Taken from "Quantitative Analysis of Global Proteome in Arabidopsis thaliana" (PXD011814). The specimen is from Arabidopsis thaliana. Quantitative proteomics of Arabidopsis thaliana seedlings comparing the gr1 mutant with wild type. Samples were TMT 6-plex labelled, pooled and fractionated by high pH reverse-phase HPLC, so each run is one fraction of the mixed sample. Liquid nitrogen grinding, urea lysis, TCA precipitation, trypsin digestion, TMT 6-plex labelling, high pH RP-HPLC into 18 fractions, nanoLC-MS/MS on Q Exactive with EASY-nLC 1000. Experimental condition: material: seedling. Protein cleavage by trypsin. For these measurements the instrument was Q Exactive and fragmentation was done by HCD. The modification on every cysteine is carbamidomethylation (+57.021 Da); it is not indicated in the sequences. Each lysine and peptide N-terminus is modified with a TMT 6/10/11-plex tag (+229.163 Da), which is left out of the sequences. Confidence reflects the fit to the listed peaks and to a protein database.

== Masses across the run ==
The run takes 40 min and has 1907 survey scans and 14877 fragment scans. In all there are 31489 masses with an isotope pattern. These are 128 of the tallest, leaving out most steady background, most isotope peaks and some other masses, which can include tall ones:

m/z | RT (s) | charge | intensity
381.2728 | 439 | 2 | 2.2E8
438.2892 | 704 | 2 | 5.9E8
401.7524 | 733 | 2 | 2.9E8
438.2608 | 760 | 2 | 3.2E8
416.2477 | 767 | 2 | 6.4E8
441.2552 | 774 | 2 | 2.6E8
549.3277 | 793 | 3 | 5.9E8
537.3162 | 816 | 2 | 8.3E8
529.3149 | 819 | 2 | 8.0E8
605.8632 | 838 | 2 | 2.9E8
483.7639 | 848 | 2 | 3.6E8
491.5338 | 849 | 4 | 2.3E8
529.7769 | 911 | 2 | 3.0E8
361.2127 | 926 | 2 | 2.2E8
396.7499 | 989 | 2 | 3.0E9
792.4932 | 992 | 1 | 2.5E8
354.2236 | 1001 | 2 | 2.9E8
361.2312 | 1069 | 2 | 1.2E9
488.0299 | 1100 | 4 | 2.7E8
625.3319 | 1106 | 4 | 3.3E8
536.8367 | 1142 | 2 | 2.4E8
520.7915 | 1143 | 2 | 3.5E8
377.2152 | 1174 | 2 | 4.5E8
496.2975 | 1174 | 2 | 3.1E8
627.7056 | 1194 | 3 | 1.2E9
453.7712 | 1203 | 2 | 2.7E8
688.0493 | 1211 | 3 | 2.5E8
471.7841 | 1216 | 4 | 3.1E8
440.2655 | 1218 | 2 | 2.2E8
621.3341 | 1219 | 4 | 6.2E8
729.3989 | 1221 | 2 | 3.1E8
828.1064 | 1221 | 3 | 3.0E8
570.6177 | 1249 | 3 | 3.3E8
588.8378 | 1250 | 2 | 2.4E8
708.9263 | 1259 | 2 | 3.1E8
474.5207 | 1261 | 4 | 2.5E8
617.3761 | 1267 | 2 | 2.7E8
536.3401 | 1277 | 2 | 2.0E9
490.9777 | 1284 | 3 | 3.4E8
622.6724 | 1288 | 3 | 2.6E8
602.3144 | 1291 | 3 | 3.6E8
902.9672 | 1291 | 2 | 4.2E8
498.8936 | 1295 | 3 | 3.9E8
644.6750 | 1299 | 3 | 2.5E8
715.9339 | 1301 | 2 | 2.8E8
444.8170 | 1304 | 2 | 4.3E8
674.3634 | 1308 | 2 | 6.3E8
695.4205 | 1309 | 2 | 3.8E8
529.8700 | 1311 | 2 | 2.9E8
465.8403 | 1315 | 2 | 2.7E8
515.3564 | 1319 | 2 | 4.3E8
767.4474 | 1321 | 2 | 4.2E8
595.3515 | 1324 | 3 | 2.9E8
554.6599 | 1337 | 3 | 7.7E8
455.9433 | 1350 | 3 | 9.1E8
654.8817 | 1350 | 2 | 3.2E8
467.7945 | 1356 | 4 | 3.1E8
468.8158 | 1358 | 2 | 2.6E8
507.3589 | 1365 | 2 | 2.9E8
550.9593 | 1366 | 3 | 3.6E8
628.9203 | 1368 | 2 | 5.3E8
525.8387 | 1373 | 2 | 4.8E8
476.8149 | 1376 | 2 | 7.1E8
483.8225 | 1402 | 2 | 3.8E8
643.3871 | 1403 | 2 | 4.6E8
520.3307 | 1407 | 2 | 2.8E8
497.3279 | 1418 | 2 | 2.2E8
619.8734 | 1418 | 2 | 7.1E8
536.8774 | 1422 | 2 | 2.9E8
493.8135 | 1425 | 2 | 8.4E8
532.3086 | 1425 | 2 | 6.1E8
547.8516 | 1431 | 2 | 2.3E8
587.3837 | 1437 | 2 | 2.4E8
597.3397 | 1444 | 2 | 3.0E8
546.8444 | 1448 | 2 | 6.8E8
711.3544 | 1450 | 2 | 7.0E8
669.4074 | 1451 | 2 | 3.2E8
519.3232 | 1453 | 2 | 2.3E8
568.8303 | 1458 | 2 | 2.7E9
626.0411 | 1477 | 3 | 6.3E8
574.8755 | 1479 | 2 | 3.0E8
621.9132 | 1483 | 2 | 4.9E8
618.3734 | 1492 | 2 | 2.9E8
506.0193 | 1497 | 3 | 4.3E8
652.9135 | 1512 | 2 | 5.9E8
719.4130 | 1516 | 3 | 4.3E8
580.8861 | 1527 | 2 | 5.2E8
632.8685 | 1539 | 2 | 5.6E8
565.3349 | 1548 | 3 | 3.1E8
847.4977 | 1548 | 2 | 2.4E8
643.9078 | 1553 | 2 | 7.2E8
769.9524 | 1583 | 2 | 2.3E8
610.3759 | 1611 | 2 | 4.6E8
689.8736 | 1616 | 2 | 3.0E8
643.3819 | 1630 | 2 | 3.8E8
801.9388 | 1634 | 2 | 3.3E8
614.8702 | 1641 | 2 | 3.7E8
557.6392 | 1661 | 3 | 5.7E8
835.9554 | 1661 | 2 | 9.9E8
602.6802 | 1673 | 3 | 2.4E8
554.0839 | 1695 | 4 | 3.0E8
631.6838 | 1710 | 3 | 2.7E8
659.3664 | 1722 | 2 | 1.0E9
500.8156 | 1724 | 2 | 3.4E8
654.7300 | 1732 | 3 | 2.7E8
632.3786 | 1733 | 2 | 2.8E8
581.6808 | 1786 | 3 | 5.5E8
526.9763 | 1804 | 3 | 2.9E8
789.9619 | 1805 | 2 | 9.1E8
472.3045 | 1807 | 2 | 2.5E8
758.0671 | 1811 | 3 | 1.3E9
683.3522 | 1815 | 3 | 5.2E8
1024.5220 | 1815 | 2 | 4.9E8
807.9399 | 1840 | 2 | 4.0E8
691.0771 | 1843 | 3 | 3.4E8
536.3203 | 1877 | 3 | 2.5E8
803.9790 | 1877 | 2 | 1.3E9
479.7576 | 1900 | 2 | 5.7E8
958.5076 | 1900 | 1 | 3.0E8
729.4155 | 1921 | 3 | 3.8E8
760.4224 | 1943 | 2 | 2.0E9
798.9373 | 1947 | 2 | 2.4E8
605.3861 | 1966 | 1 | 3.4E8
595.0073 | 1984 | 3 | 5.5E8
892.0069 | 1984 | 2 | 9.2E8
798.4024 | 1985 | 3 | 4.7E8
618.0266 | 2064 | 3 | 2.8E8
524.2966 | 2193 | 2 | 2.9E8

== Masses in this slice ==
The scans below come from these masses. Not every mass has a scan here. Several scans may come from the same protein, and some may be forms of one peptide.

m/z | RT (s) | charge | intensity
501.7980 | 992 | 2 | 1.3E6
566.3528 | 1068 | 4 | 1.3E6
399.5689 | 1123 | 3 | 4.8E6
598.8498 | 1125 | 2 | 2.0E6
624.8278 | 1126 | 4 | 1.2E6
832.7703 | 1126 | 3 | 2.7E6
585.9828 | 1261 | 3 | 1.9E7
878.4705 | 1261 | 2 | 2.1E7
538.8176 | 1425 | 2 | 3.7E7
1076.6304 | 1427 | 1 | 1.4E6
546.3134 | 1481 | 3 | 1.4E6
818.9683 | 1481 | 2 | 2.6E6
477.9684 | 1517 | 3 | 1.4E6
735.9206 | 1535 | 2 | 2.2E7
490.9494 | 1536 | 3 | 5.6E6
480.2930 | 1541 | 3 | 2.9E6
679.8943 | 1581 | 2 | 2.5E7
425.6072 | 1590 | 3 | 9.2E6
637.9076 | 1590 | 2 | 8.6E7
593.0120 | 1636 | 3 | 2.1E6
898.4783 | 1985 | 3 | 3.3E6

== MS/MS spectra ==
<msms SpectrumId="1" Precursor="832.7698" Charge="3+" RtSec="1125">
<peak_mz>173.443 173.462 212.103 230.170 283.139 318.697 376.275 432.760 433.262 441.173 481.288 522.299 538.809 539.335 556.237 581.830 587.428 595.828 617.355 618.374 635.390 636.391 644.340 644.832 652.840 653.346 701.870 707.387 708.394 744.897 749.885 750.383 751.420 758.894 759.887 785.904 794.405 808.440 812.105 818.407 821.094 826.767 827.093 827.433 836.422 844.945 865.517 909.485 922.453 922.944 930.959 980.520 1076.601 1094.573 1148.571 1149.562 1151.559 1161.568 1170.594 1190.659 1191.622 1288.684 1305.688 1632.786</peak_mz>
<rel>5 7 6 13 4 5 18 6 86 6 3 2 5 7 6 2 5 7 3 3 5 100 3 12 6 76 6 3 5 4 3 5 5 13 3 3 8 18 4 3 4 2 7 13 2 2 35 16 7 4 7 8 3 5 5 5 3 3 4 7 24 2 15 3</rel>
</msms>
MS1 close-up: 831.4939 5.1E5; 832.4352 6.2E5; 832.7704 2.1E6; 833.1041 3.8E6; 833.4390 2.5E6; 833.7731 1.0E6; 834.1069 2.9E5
Identified fragments:
m/z 376.275: y1 +K
m/z 539.335: y2 +Y
m/z 636.391: y3 +P
m/z 318.697: y3²⁺
m/z 751.420: y4 +D
m/z 808.440: y5 +G
m/z 909.485: y6 +T
m/z 980.520: y7 +A
m/z 1094.573: y8 +N
m/z 1191.622: y9 +P
m/z 587.428: b1 +K
m/z 865.517: b3 +YD
m/z 433.262: b3²⁺
m/z 1076.601: b5 +PN
m/z 538.809: b5²⁺
m/z 1190.659: b6 +N
m/z 595.828: b6²⁺
m/z 1305.688: b7 +D
m/z 653.346: b7²⁺
m/z 701.870: b8²⁺ +P
m/z 758.894: b9²⁺ +N
m/z 794.405: b10²⁺ +A
m/z 844.945: b11²⁺ +T
m/z 930.959: b13²⁺ +GD
m/z 644.340: b7-H2O²⁺
m/z 644.832: b7-NH3²⁺
m/z 749.885: b9-H2O²⁺
m/z 750.383: b9-NH3²⁺
m/z 785.904: b10-NH3²⁺
m/z 836.422: b11-NH3²⁺
m/z 922.453: b13-NH3²⁺
m/z 826.767: parent-H2O³⁺
m/z 827.093: parent-NH3³⁺
m/z 212.103: internal PN
m/z 283.139: internal PNA
m/z 441.173: internal DPNN
m/z 556.237: internal PNATGD
m/z 230.170: tag ion
m/z 827.433: parent-NH3³⁺ isotope
Leading candidate: KYDPNNDPNATGDPYK (confidence 0.99)

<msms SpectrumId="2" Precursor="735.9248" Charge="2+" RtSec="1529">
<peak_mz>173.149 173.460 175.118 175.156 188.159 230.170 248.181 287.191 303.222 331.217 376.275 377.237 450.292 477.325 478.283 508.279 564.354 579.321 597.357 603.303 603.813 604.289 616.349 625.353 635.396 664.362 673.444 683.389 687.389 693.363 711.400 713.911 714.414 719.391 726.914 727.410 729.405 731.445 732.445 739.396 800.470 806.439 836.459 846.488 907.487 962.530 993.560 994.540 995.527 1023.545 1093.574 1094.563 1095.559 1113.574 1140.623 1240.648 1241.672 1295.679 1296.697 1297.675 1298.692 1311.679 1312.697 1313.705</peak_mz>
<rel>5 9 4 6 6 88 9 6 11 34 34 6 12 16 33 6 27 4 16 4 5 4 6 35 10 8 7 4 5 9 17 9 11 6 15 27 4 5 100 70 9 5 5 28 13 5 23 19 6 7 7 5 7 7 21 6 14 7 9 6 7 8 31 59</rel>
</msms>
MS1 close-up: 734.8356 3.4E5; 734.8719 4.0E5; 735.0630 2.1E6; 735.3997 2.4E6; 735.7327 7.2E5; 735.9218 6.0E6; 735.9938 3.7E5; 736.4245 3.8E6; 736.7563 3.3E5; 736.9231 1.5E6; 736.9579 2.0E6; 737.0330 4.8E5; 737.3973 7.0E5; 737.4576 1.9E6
Identified fragments:
m/z 376.275: y1 +K
m/z 477.325: y2 +T
m/z 564.354: y3 +S
m/z 635.396: y4 +A
m/z 732.445: y5 +P
m/z 846.488: y6 +N
m/z 993.560: y7 +F
m/z 1140.623: y8 +F
m/z 331.217: b1 +T
m/z 478.283: b2 +F
m/z 625.353: b3 +F
m/z 739.396: b4 +N
m/z 907.487: b6 +PA
m/z 1095.559: b8 +ST
m/z 303.222: a1
m/z 450.292: a2
m/z 597.357: a3
m/z 711.400: a4
m/z 726.914: parent-H2O²⁺
m/z 727.410: parent-NH3²⁺
m/z 230.170: tag ion
Leading candidate: TFFNPASTK (confidence 0.90)

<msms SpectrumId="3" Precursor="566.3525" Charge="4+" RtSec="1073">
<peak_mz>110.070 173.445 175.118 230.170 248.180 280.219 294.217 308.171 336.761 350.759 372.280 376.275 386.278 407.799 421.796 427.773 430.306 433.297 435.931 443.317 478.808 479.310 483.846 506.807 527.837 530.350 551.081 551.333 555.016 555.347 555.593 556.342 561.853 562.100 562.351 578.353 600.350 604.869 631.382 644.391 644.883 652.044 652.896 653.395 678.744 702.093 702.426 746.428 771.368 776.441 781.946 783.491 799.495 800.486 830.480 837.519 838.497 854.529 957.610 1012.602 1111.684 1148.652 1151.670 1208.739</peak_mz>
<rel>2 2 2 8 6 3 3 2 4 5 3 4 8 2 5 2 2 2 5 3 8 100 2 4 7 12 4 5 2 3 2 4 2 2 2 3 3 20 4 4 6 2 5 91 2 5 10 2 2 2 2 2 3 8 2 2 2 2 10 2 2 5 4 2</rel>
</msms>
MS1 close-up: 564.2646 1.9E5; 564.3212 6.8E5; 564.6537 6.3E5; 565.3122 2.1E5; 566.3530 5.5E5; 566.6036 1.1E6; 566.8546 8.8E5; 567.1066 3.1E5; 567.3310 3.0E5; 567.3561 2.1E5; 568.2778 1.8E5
Identified fragments:
m/z 376.275: y1 +K
m/z 433.297: y2 +G
m/z 530.350: y3 +P
m/z 427.773: y6²⁺ +PAR
m/z 1012.602: y8 +GT
m/z 506.807: y8²⁺
m/z 1111.684: y9 +V
m/z 556.342: y9²⁺
m/z 1208.739: y10 +P
m/z 604.869: y10²⁺
m/z 653.395: y11²⁺ +P
m/z 435.931: y11³⁺
m/z 746.428: y13²⁺ +AD
m/z 781.946: y14²⁺ +A
m/z 838.497: y15²⁺ +L
m/z 294.217: b1²⁺ +K
m/z 350.759: b2²⁺ +L
m/z 386.278: b3²⁺ +A
m/z 421.796: b4²⁺ +A
m/z 957.610: b5 +D
m/z 479.310: b5²⁺
m/z 527.837: b6²⁺ +P
m/z 578.353: b13³⁺
m/z 837.519: y6-NH3
m/z 644.391: y11-H2O²⁺
m/z 644.883: y11-NH3²⁺
m/z 561.853: parent-H2O⁴⁺
m/z 562.100: parent-NH3⁴⁺
m/z 230.170: tag ion
m/z 562.351: parent-NH3⁴⁺ isotope
Leading candidate: KLAADPPVGTPARPGK (confidence 0.99)

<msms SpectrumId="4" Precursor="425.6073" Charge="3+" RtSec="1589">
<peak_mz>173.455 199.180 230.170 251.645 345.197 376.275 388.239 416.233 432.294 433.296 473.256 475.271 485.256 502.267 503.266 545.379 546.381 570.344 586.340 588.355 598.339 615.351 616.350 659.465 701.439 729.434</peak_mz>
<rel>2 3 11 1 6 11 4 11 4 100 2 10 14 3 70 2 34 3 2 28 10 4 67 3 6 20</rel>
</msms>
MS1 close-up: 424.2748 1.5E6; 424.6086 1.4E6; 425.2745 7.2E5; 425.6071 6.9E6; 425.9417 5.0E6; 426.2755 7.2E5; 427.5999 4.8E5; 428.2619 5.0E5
Identified fragments:
m/z 376.275: y1 +K
m/z 433.296: y2 +G
m/z 546.381: y3 +I
m/z 659.465: y4 +L
m/z 345.197: b1 +D
m/z 416.233: b2 +A
m/z 503.266: b3 +S
m/z 616.350: b4 +L
m/z 729.434: b5 +L
m/z 485.256: b3-H2O
m/z 598.339: b4-H2O
m/z 388.239: a2
m/z 475.271: a3
m/z 588.355: a4
m/z 701.439: a5
m/z 230.170: tag ion
Leading candidate: DASLLIGK (confidence 0.99)

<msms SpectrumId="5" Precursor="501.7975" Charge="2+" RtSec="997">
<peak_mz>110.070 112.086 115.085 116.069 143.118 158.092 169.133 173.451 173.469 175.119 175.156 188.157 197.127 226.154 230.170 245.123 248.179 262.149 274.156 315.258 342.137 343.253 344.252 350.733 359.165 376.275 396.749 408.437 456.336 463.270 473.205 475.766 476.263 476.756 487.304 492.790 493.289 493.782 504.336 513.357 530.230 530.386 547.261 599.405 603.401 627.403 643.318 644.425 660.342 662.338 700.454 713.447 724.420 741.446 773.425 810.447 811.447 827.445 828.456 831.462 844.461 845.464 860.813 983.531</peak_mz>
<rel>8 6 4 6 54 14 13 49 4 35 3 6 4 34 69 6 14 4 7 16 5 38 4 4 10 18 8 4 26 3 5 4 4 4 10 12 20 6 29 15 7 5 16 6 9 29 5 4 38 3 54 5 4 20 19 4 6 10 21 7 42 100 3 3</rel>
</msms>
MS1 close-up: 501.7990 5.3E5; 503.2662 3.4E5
Identified fragments:
m/z 175.119: y1 +R
m/z 262.149: y2 +S
m/z 547.261: y5 +GNN
m/z 660.342: y6 +L
m/z 343.253: b1 +L
m/z 456.336: b2 +L
m/z 513.357: b3 +G
m/z 627.403: b4 +N
m/z 741.446: b5 +N
m/z 158.092: y1-NH3
m/z 245.123: y2-NH3
m/z 359.165: y3-NH3
m/z 473.205: y4-NH3
m/z 530.230: y5-NH3
m/z 643.318: y6-NH3
m/z 724.420: b5-NH3
m/z 811.447: b6-NH3
m/z 315.258: a1
m/z 599.405: a4
m/z 713.447: a5
m/z 492.790: parent-H2O²⁺
m/z 493.289: parent-NH3²⁺
m/z 112.086: Imm-R-NH3
m/z 230.170: tag ion
Leading candidate: LLGNNSR (confidence 0.99)

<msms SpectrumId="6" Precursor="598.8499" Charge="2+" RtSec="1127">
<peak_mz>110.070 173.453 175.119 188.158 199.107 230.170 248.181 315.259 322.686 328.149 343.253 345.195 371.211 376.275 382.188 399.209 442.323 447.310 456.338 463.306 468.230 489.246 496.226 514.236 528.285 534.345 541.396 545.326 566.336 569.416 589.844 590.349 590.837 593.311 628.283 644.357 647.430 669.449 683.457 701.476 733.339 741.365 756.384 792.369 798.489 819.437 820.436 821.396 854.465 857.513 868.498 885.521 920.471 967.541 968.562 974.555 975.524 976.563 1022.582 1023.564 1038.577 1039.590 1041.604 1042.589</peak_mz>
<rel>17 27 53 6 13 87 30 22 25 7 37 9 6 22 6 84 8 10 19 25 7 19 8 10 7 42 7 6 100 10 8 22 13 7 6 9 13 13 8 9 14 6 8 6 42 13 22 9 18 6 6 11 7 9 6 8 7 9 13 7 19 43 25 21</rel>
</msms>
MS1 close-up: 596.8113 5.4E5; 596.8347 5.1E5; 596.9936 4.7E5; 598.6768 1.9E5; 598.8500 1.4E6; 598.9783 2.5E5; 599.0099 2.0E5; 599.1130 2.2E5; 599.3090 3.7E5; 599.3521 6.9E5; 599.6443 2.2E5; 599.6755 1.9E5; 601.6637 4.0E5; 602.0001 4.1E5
Identified fragments:
m/z 175.119: y1 +R
m/z 399.209: y3 +SH
m/z 514.236: y4 +N(deam)
m/z 628.283: y5 +N
m/z 741.365: y6 +L
m/z 343.253: b1 +L
m/z 456.338: b2 +I
m/z 569.416: b3 +L
m/z 683.457: b4 +N
m/z 798.489: b5 +N(deam)
m/z 885.521: b6 +S
m/z 1022.582: b7 +H
m/z 382.188: y3-NH3
m/z 496.226: y4-H2O
m/z 868.498: b6-NH3
m/z 315.259: a1
m/z 589.844: parent-H2O²⁺
m/z 110.070: Imm-H
m/z 230.170: tag ion
Leading candidate: LILNN(deam)SHR (confidence 0.99)

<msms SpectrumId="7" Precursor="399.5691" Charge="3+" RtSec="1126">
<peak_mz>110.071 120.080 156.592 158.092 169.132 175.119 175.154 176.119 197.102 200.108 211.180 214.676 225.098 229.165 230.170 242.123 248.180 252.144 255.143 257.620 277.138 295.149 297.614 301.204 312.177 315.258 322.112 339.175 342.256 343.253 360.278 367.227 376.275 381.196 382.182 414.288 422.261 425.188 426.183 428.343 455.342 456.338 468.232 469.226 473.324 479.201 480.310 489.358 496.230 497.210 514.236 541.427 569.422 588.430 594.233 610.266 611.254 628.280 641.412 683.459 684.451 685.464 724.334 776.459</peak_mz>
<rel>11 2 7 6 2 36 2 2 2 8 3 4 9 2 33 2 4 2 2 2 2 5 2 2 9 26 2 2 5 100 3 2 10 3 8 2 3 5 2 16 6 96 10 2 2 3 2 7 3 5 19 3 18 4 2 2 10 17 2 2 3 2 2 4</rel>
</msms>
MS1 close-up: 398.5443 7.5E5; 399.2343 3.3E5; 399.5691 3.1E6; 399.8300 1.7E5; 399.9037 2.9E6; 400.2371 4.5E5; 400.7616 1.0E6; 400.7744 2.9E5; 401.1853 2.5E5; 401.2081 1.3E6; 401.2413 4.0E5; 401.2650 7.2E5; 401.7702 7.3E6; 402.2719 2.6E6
Same neutral mass as scan 6, in a different charge state and at about the same time. The peaks in common include scan 6's b1, b2, b3, b4, y1, y4 and y5.
Identified fragments:
m/z 175.119: y1 +R
m/z 312.177: y2 +H
m/z 156.592: y2²⁺
m/z 200.108: y3²⁺ +S
m/z 514.236: y4 +N(deam)
m/z 257.620: y4²⁺
m/z 628.280: y5 +N
m/z 343.253: b1 +L
m/z 456.338: b2 +I
m/z 569.422: b3 +L
m/z 683.459: b4 +N
m/z 158.092: y1-NH3
m/z 295.149: y2-NH3
m/z 381.196: y3-H2O
m/z 382.182: y3-NH3
m/z 496.230: y4-H2O
m/z 497.210: y4-NH3
m/z 610.266: y5-H2O
m/z 611.254: y5-NH3
m/z 724.334: y6-NH3
m/z 315.258: a1
m/z 428.343: a2
m/z 541.427: a3
m/z 197.102: internal SH-CO
m/z 225.098: internal SH
m/z 110.071: Imm-H
m/z 230.170: tag ion
Leading candidate: LILNN(deam)SHR (confidence 0.99)

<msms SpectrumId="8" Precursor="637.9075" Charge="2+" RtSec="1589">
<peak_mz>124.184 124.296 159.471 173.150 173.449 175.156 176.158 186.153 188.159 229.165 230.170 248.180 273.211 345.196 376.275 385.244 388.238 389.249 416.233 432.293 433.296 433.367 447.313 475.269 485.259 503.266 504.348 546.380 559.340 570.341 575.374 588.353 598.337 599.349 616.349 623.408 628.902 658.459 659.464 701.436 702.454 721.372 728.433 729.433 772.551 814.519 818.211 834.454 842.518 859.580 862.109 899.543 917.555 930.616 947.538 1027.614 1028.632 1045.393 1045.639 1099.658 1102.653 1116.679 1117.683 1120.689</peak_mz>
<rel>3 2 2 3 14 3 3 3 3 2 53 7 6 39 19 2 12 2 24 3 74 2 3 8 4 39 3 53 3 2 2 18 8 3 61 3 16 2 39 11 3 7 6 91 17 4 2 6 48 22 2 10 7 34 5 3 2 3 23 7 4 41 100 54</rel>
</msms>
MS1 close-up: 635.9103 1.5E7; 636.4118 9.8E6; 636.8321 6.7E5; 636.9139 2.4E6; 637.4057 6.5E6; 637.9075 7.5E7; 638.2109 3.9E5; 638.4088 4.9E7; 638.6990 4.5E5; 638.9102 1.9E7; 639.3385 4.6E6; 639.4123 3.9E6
Same neutral mass as scan 4, at another charge and at about the same time. The peaks in common include that scan's b2, b3, b4, b5, y1, y2, y3 and y4.
Identified fragments:
m/z 376.275: y1 +K
m/z 433.296: y2 +G
m/z 546.380: y3 +I
m/z 659.464: y4 +L
m/z 772.551: y5 +L
m/z 859.580: y6 +S
m/z 930.616: y7 +A
m/z 345.196: b1 +D
m/z 416.233: b2 +A
m/z 503.266: b3 +S
m/z 616.349: b4 +L
m/z 729.433: b5 +L
m/z 842.518: b6 +I
m/z 899.543: b7 +G
m/z 485.259: b3-H2O
m/z 598.337: b4-H2O
m/z 388.238: a2
m/z 475.269: a3
m/z 588.353: a4
m/z 701.436: a5
m/z 814.519: a6
m/z 628.902: parent-H2O²⁺
m/z 385.244: internal ASLL
m/z 230.170: tag ion
Leading candidate: DASLLIGK (confidence 0.99)

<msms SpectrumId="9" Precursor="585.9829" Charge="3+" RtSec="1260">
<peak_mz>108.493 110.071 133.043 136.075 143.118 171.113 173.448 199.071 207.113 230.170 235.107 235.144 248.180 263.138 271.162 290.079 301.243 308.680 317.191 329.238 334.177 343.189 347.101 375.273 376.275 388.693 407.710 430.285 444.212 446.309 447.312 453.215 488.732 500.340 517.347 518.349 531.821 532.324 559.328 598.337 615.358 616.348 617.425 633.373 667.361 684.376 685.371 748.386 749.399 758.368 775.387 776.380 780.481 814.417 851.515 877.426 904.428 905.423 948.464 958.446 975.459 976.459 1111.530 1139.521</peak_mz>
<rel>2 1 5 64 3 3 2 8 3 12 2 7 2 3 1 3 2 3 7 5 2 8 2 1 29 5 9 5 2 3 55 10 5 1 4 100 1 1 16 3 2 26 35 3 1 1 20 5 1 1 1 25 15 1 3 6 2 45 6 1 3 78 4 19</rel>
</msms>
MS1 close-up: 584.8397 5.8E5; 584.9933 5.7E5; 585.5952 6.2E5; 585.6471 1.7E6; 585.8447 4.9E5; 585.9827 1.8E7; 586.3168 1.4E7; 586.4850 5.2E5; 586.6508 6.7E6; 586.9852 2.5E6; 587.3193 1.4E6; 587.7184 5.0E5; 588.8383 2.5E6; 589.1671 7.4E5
Identified fragments:
m/z 376.275: y1 +K
m/z 447.312: y2 +A
m/z 518.349: y3 +A
m/z 780.481: y5 +YV
m/z 851.515: y6 +A
m/z 329.238: b1 +V
m/z 430.285: b2 +T
m/z 559.328: b3 +E
m/z 616.348: b4 +G
m/z 776.380: b5 +C
m/z 905.423: b6 +E
m/z 976.459: b7 +A
m/z 1139.521: b8 +Y
m/z 500.340: y3-H2O
m/z 598.337: b4-H2O
m/z 758.368: b5-H2O
m/z 958.446: b7-H2O
m/z 301.243: a1
m/z 748.386: a5
m/z 877.426: a6
m/z 948.464: a7
m/z 1111.530: a8
m/z 143.118: internal VA-CO
m/z 171.113: internal VA
m/z 207.113: internal AY-CO
m/z 235.107: internal AY
m/z 235.144: internal YV-CO
m/z 263.138: internal YV
m/z 290.079: internal CE
m/z 334.177: internal AYV
m/z 347.101: internal EGC
m/z 133.043: Imm-C(cam)
m/z 136.075: Imm-Y
m/z 230.170: tag ion
Leading candidate: VTEGCEAYVAAK (confidence 0.99)

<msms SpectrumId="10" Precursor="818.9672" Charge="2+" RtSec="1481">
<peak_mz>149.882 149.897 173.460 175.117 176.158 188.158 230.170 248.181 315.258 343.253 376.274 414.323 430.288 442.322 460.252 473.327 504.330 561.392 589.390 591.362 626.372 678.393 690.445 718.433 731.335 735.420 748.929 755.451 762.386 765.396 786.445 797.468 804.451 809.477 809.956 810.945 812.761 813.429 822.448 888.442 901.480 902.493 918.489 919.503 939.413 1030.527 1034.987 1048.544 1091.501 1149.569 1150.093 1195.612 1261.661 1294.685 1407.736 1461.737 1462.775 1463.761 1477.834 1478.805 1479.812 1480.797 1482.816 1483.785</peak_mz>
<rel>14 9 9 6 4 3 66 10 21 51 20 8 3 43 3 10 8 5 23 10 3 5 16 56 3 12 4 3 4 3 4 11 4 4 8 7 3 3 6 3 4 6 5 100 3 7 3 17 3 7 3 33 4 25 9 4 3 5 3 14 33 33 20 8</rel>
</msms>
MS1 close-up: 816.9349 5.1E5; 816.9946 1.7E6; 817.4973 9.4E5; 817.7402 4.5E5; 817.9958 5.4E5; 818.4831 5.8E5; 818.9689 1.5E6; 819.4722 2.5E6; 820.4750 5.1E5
Identified fragments:
m/z 376.274: y1 +K
m/z 504.330: y2 +Q
m/z 591.362: y3 +S
m/z 678.393: y4 +S
m/z 735.420: y5 +G
m/z 822.448: y6 +S
m/z 919.503: y7 +P
m/z 460.252: y7²⁺
m/z 1048.544: y8 +E
m/z 1195.612: y9 +F
m/z 1294.685: y10 +V
m/z 343.253: b1 +L
m/z 442.322: b2 +V
m/z 589.390: b3 +F
m/z 718.433: b4 +E
m/z 1261.661: b10
m/z 901.480: y7-H2O
m/z 1030.527: y8-H2O
m/z 797.468: b5-H2O
m/z 315.258: a1
m/z 414.323: a2
m/z 561.392: a3
m/z 809.956: parent-H2O²⁺
m/z 230.170: tag ion
Leading candidate: LVFEPSGSSQK (confidence 0.99)

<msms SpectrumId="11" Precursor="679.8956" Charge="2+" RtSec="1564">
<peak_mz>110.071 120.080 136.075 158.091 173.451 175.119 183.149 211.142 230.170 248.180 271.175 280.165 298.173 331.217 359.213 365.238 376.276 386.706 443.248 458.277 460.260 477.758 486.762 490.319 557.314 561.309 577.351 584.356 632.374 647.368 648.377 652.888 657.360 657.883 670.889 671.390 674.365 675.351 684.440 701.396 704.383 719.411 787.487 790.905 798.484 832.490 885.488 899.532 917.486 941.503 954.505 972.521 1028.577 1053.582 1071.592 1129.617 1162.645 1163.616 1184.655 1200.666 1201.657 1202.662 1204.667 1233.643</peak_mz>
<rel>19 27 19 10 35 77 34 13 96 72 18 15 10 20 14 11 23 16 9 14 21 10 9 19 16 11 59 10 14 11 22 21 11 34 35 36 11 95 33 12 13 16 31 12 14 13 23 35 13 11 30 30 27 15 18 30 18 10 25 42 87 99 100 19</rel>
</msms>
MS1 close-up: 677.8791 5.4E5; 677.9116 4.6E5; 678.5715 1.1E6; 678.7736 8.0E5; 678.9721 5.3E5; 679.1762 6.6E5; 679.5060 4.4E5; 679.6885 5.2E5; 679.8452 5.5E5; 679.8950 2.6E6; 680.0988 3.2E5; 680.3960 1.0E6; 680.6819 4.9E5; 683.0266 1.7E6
Identified fragments:
m/z 175.119: y1 +R
m/z 684.440: y6
m/z 798.484: y7 +N
m/z 899.532: y8 +T
m/z 1028.577: y9 +E
m/z 331.217: b1 +T
m/z 460.260: b2 +E
m/z 561.309: b3 +T
m/z 675.351: b4 +N
m/z 885.488: b6 +PL
m/z 972.521: b7 +S
m/z 1071.592: b8 +V
m/z 158.091: y1-NH3
m/z 271.175: y2-NH3
m/z 954.505: b7-H2O
m/z 1053.582: b8-H2O
m/z 670.889: parent-H2O²⁺
m/z 230.170: tag ion
m/z 671.390: parent-H2O²⁺ isotope
Leading candidate: TETNPLSVLR (confidence 0.99)

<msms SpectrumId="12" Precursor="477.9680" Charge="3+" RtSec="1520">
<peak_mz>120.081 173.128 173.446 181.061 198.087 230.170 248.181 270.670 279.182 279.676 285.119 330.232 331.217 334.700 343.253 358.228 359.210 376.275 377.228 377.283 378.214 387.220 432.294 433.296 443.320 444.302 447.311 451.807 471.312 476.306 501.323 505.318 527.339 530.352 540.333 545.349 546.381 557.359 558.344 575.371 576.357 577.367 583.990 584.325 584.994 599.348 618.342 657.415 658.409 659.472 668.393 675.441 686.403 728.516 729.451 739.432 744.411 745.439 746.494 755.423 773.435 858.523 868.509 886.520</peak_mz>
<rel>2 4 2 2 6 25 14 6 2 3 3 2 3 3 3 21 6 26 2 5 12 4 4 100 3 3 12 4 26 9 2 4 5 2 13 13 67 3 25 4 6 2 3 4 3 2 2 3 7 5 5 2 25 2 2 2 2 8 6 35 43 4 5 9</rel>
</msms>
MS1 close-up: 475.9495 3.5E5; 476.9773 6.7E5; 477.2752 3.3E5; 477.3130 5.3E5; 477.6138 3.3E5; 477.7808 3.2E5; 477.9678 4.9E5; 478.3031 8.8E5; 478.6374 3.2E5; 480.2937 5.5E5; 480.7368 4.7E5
Identified fragments:
m/z 376.275: y1 +K
m/z 433.296: y2 +G
m/z 546.381: y3 +L
m/z 330.232: y4²⁺ +L
m/z 746.494: y5 +S
m/z 358.228: b1 +Q
m/z 471.312: b2 +L
m/z 558.344: b3 +S
m/z 686.403: b4 +Q
m/z 773.435: b5 +S
m/z 886.520: b6 +L
m/z 540.333: b3-H2O
m/z 668.393: b4-H2O
m/z 755.423: b5-H2O
m/z 868.509: b6-H2O
m/z 443.320: a2
m/z 530.352: a3
m/z 658.409: a4
m/z 745.439: a5
m/z 858.523: a6
m/z 230.170: tag ion
Leading candidate: QLSQSLLGK (confidence 0.99)

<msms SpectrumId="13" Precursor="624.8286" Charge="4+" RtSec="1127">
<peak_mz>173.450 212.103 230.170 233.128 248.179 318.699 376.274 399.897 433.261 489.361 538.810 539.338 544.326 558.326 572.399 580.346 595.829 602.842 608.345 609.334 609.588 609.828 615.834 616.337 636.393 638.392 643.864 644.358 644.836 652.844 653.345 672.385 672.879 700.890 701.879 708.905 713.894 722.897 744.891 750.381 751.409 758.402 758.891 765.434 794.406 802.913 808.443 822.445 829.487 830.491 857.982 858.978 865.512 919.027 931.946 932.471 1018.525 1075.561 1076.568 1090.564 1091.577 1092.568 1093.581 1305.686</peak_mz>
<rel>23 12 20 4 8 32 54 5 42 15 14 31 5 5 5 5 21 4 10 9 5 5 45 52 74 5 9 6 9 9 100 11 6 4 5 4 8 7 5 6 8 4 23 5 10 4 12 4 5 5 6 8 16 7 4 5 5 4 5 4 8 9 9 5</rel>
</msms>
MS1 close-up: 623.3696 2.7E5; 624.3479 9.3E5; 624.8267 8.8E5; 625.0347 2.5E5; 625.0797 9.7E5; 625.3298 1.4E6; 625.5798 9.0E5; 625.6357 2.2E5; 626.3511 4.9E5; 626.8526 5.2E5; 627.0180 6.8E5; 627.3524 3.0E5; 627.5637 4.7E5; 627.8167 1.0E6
The same neutral mass as scan 1, in a different charge state and at about the same time. The peaks in common include scan 1's b9²⁺, b10²⁺, y1, y2, y3, y3²⁺, y4 and y5.
Identified fragments:
m/z 376.274: y1 +K
m/z 539.338: y2 +Y
m/z 636.393: y3 +P
m/z 318.699: y3²⁺
m/z 751.409: y4 +D
m/z 808.443: y5 +G
m/z 865.512: b3 +KYD
m/z 433.261: b3²⁺
m/z 538.810: b5²⁺ +PN
m/z 595.829: b6²⁺ +N
m/z 1305.686: b7 +D
m/z 653.345: b7²⁺
m/z 701.879: b8²⁺ +P
m/z 758.891: b9²⁺ +N
m/z 794.406: b10²⁺ +A
m/z 1076.568: y8-H2O
m/z 644.836: b7-NH3²⁺
m/z 750.381: b9-NH3²⁺
m/z 212.103: internal PN
m/z 230.170: tag ion
Leading candidate: KYDPNNDPNATGDPYK (confidence 0.99)

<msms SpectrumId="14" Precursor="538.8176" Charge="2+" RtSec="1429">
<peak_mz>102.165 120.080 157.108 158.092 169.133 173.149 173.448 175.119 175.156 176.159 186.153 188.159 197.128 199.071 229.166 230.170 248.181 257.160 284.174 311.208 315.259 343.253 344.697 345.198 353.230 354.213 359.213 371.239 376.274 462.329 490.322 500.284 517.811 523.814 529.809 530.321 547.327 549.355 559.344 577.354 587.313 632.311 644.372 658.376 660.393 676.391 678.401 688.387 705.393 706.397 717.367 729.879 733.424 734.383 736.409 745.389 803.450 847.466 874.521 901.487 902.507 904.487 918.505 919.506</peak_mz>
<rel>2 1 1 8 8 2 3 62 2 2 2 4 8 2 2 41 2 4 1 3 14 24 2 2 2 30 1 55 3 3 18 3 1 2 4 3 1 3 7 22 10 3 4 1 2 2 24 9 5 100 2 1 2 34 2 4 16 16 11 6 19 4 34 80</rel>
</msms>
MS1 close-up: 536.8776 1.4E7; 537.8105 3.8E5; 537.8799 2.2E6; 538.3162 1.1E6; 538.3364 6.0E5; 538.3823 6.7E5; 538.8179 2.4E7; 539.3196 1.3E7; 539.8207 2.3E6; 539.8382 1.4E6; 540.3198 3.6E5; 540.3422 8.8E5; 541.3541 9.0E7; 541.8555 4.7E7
Identified fragments:
m/z 175.119: y1 +R
m/z 371.239: y3 +PV
m/z 500.284: y4 +E
m/z 587.313: y5 +S
m/z 734.383: y6 +F
m/z 343.253: b1 +L
m/z 490.322: b2 +F
m/z 577.354: b3 +S
m/z 706.397: b4 +E
m/z 803.450: b5 +P
m/z 157.108: y1-H2O
m/z 158.092: y1-NH3
m/z 257.160: y2-NH3
m/z 353.230: y3-H2O
m/z 354.213: y3-NH3
m/z 559.344: b3-H2O
m/z 688.387: b4-H2O
m/z 315.259: a1
m/z 462.329: a2
m/z 549.355: a3
m/z 678.401: a4
m/z 529.809: parent-H2O²⁺
m/z 169.133: internal PV-CO
m/z 197.128: internal PV
m/z 120.080: Imm-F
m/z 230.170: tag ion
Leading candidate: LFSEPVR (confidence 0.99)

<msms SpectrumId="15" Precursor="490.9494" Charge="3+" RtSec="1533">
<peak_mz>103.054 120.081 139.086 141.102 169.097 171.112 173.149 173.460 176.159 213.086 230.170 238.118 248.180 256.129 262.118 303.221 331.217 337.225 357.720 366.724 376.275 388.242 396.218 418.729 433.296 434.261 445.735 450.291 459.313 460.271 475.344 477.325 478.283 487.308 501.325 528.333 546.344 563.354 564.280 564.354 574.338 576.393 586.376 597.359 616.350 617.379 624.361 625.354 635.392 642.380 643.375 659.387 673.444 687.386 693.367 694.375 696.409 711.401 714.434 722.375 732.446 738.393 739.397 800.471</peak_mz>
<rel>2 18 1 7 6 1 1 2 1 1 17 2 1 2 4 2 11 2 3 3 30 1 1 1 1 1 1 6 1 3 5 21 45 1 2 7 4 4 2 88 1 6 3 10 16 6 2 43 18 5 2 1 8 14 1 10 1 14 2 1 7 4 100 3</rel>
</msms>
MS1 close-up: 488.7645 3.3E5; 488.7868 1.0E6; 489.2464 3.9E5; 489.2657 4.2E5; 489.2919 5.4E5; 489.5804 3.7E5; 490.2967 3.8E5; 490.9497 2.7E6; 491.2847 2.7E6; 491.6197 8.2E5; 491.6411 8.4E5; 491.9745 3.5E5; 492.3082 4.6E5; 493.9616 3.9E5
Same neutral mass as scan 2, in a different charge state and at about the same time. Recurring here: that scan's b2, b3, b4, y1, y2, y3, y4 and y5.
Identified fragments:
m/z 376.275: y1 +K
m/z 477.325: y2 +T
m/z 564.354: y3 +S
m/z 635.392: y4 +A
m/z 732.446: y5 +P
m/z 366.724: y5²⁺
m/z 331.217: b1 +T
m/z 478.283: b2 +F
m/z 625.354: b3 +F
m/z 739.397: b4 +N
m/z 459.313: y2-H2O
m/z 546.344: y3-H2O
m/z 617.379: y4-H2O
m/z 714.434: y5-H2O
m/z 357.720: y5-H2O²⁺
m/z 460.271: b2-H2O
m/z 722.375: b4-NH3
m/z 303.221: a1
m/z 450.291: a2
m/z 597.359: a3
m/z 711.401: a4
m/z 141.102: internal PA-CO
m/z 169.097: internal PA
m/z 238.118: internal PAS-H2O
m/z 256.129: internal PAS
m/z 262.118: internal FN
m/z 120.081: Imm-F
m/z 230.170: tag ion
Leading candidate: TFFNPASTK (confidence 0.99)

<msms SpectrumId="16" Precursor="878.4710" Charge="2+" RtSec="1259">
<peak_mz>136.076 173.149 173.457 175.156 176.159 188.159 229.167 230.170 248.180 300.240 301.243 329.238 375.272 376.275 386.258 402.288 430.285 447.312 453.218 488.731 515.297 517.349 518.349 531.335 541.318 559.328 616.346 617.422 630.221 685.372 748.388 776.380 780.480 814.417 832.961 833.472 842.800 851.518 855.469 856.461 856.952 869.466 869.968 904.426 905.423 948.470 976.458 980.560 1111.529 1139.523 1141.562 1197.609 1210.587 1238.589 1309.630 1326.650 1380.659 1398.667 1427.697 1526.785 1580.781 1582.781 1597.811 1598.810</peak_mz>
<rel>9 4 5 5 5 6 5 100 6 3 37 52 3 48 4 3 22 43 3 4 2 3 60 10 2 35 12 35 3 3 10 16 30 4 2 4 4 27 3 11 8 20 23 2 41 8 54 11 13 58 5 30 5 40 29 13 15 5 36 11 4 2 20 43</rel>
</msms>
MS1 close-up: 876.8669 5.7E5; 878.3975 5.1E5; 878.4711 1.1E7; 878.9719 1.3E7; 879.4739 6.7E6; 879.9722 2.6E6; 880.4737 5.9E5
The same neutral mass as scan 9, at another charge and at about the same time. The peaks in common include scan 9's b6, b7, b8, y1, y2, y3, y5 and y6.
Identified fragments:
m/z 376.275: y1 +K
m/z 447.312: y2 +A
m/z 518.349: y3 +A
m/z 617.422: y4 +V
m/z 780.480: y5 +Y
m/z 851.518: y6 +A
m/z 980.560: y7 +E
m/z 1197.609: y9 +GC
m/z 1326.650: y10 +E
m/z 1427.697: y11 +T
m/z 329.238: b1 +V
m/z 430.285: b2 +T
m/z 559.328: b3 +E
m/z 616.346: b4 +G
m/z 776.380: b5 +C
m/z 905.423: b6 +E
m/z 976.458: b7 +A
m/z 1139.523: b8 +Y
m/z 1238.589: b9 +V
m/z 1309.630: b10 +A
m/z 1380.659: b11 +A
m/z 541.318: b3-H2O
m/z 301.243: a1
m/z 402.288: a2
m/z 531.335: a3
m/z 748.388: a5
m/z 948.470: a7
m/z 1111.529: a8
m/z 869.466: parent-H2O²⁺
m/z 136.076: Imm-Y
m/z 230.170: tag ion
m/z 869.968: parent-H2O²⁺ isotope
Leading candidate: VTEGCEAYVAAK (confidence 0.99)

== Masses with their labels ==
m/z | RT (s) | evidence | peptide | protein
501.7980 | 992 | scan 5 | LLGNNSR | ICDH
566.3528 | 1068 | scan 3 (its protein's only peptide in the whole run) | KLAADPPVGTPARPGK | glucan endo-1,3-beta-D-glucosidase (Q8LB06) (rests on one peptide)
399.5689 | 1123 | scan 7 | LILNN(deam)SHR | PREP1
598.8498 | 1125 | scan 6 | LILNN(deam)SHR | PREP1
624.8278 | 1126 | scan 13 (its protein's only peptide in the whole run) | KYDPNNDPNATGDPYK | RNU1 (rests on one peptide)
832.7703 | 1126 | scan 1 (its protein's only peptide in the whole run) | KYDPNNDPNATGDPYK | RNU1 (rests on one peptide)
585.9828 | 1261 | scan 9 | VTEGCEAYVAAK | CYSC1
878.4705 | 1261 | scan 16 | VTEGCEAYVAAK | CYSC1
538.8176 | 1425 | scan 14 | LFSEPVR | PREP1
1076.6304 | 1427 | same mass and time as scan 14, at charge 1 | LFSEPVR | PREP1
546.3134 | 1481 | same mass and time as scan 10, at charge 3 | LVFEPSGSSQK | ICDH
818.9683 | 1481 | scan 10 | LVFEPSGSSQK | ICDH
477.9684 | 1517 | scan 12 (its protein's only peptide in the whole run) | QLSQSLLGK | T1B9.26 (rests on one peptide)
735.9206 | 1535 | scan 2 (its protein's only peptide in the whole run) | TFFNPASTK | Thioredoxin superfamily protein (Q8L5Y8) (rests on one peptide)
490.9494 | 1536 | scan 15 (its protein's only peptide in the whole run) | TFFNPASTK | Thioredoxin superfamily protein (Q8L5Y8) (rests on one peptide)
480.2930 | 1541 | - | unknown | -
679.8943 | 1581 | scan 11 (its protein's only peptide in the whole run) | TETNPLSVLR | rps7-A (rests on one peptide)
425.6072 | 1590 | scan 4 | DASLLIGK | CYSC1
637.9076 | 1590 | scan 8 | DASLLIGK | CYSC1
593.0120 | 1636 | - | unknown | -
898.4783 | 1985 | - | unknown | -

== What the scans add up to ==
- Scans 4, 8, 9 and 16: 2 peptides of Bifunctional L-3-cyanoalanine synthase/cysteine synthase C1, mitochondrial (CYSC1, Q9S757). These scans cover residues 52-59 and 68-79 of its 368 residues.
- Scans 5 and 10: 2 peptides of Peroxisomal isocitrate dehydrogenase [NADP] (ICDH, Q9SLK0). These scans cover residues 156-166 and 409-415 of its 416 residues.
- Scans 6, 7 and 14: 2 peptides of Presequence protease 1, chloroplastic/mitochondrial (PREP1, Q9LJL3). These scans cover residues 360-366 and 554-561 of its 1080 residues.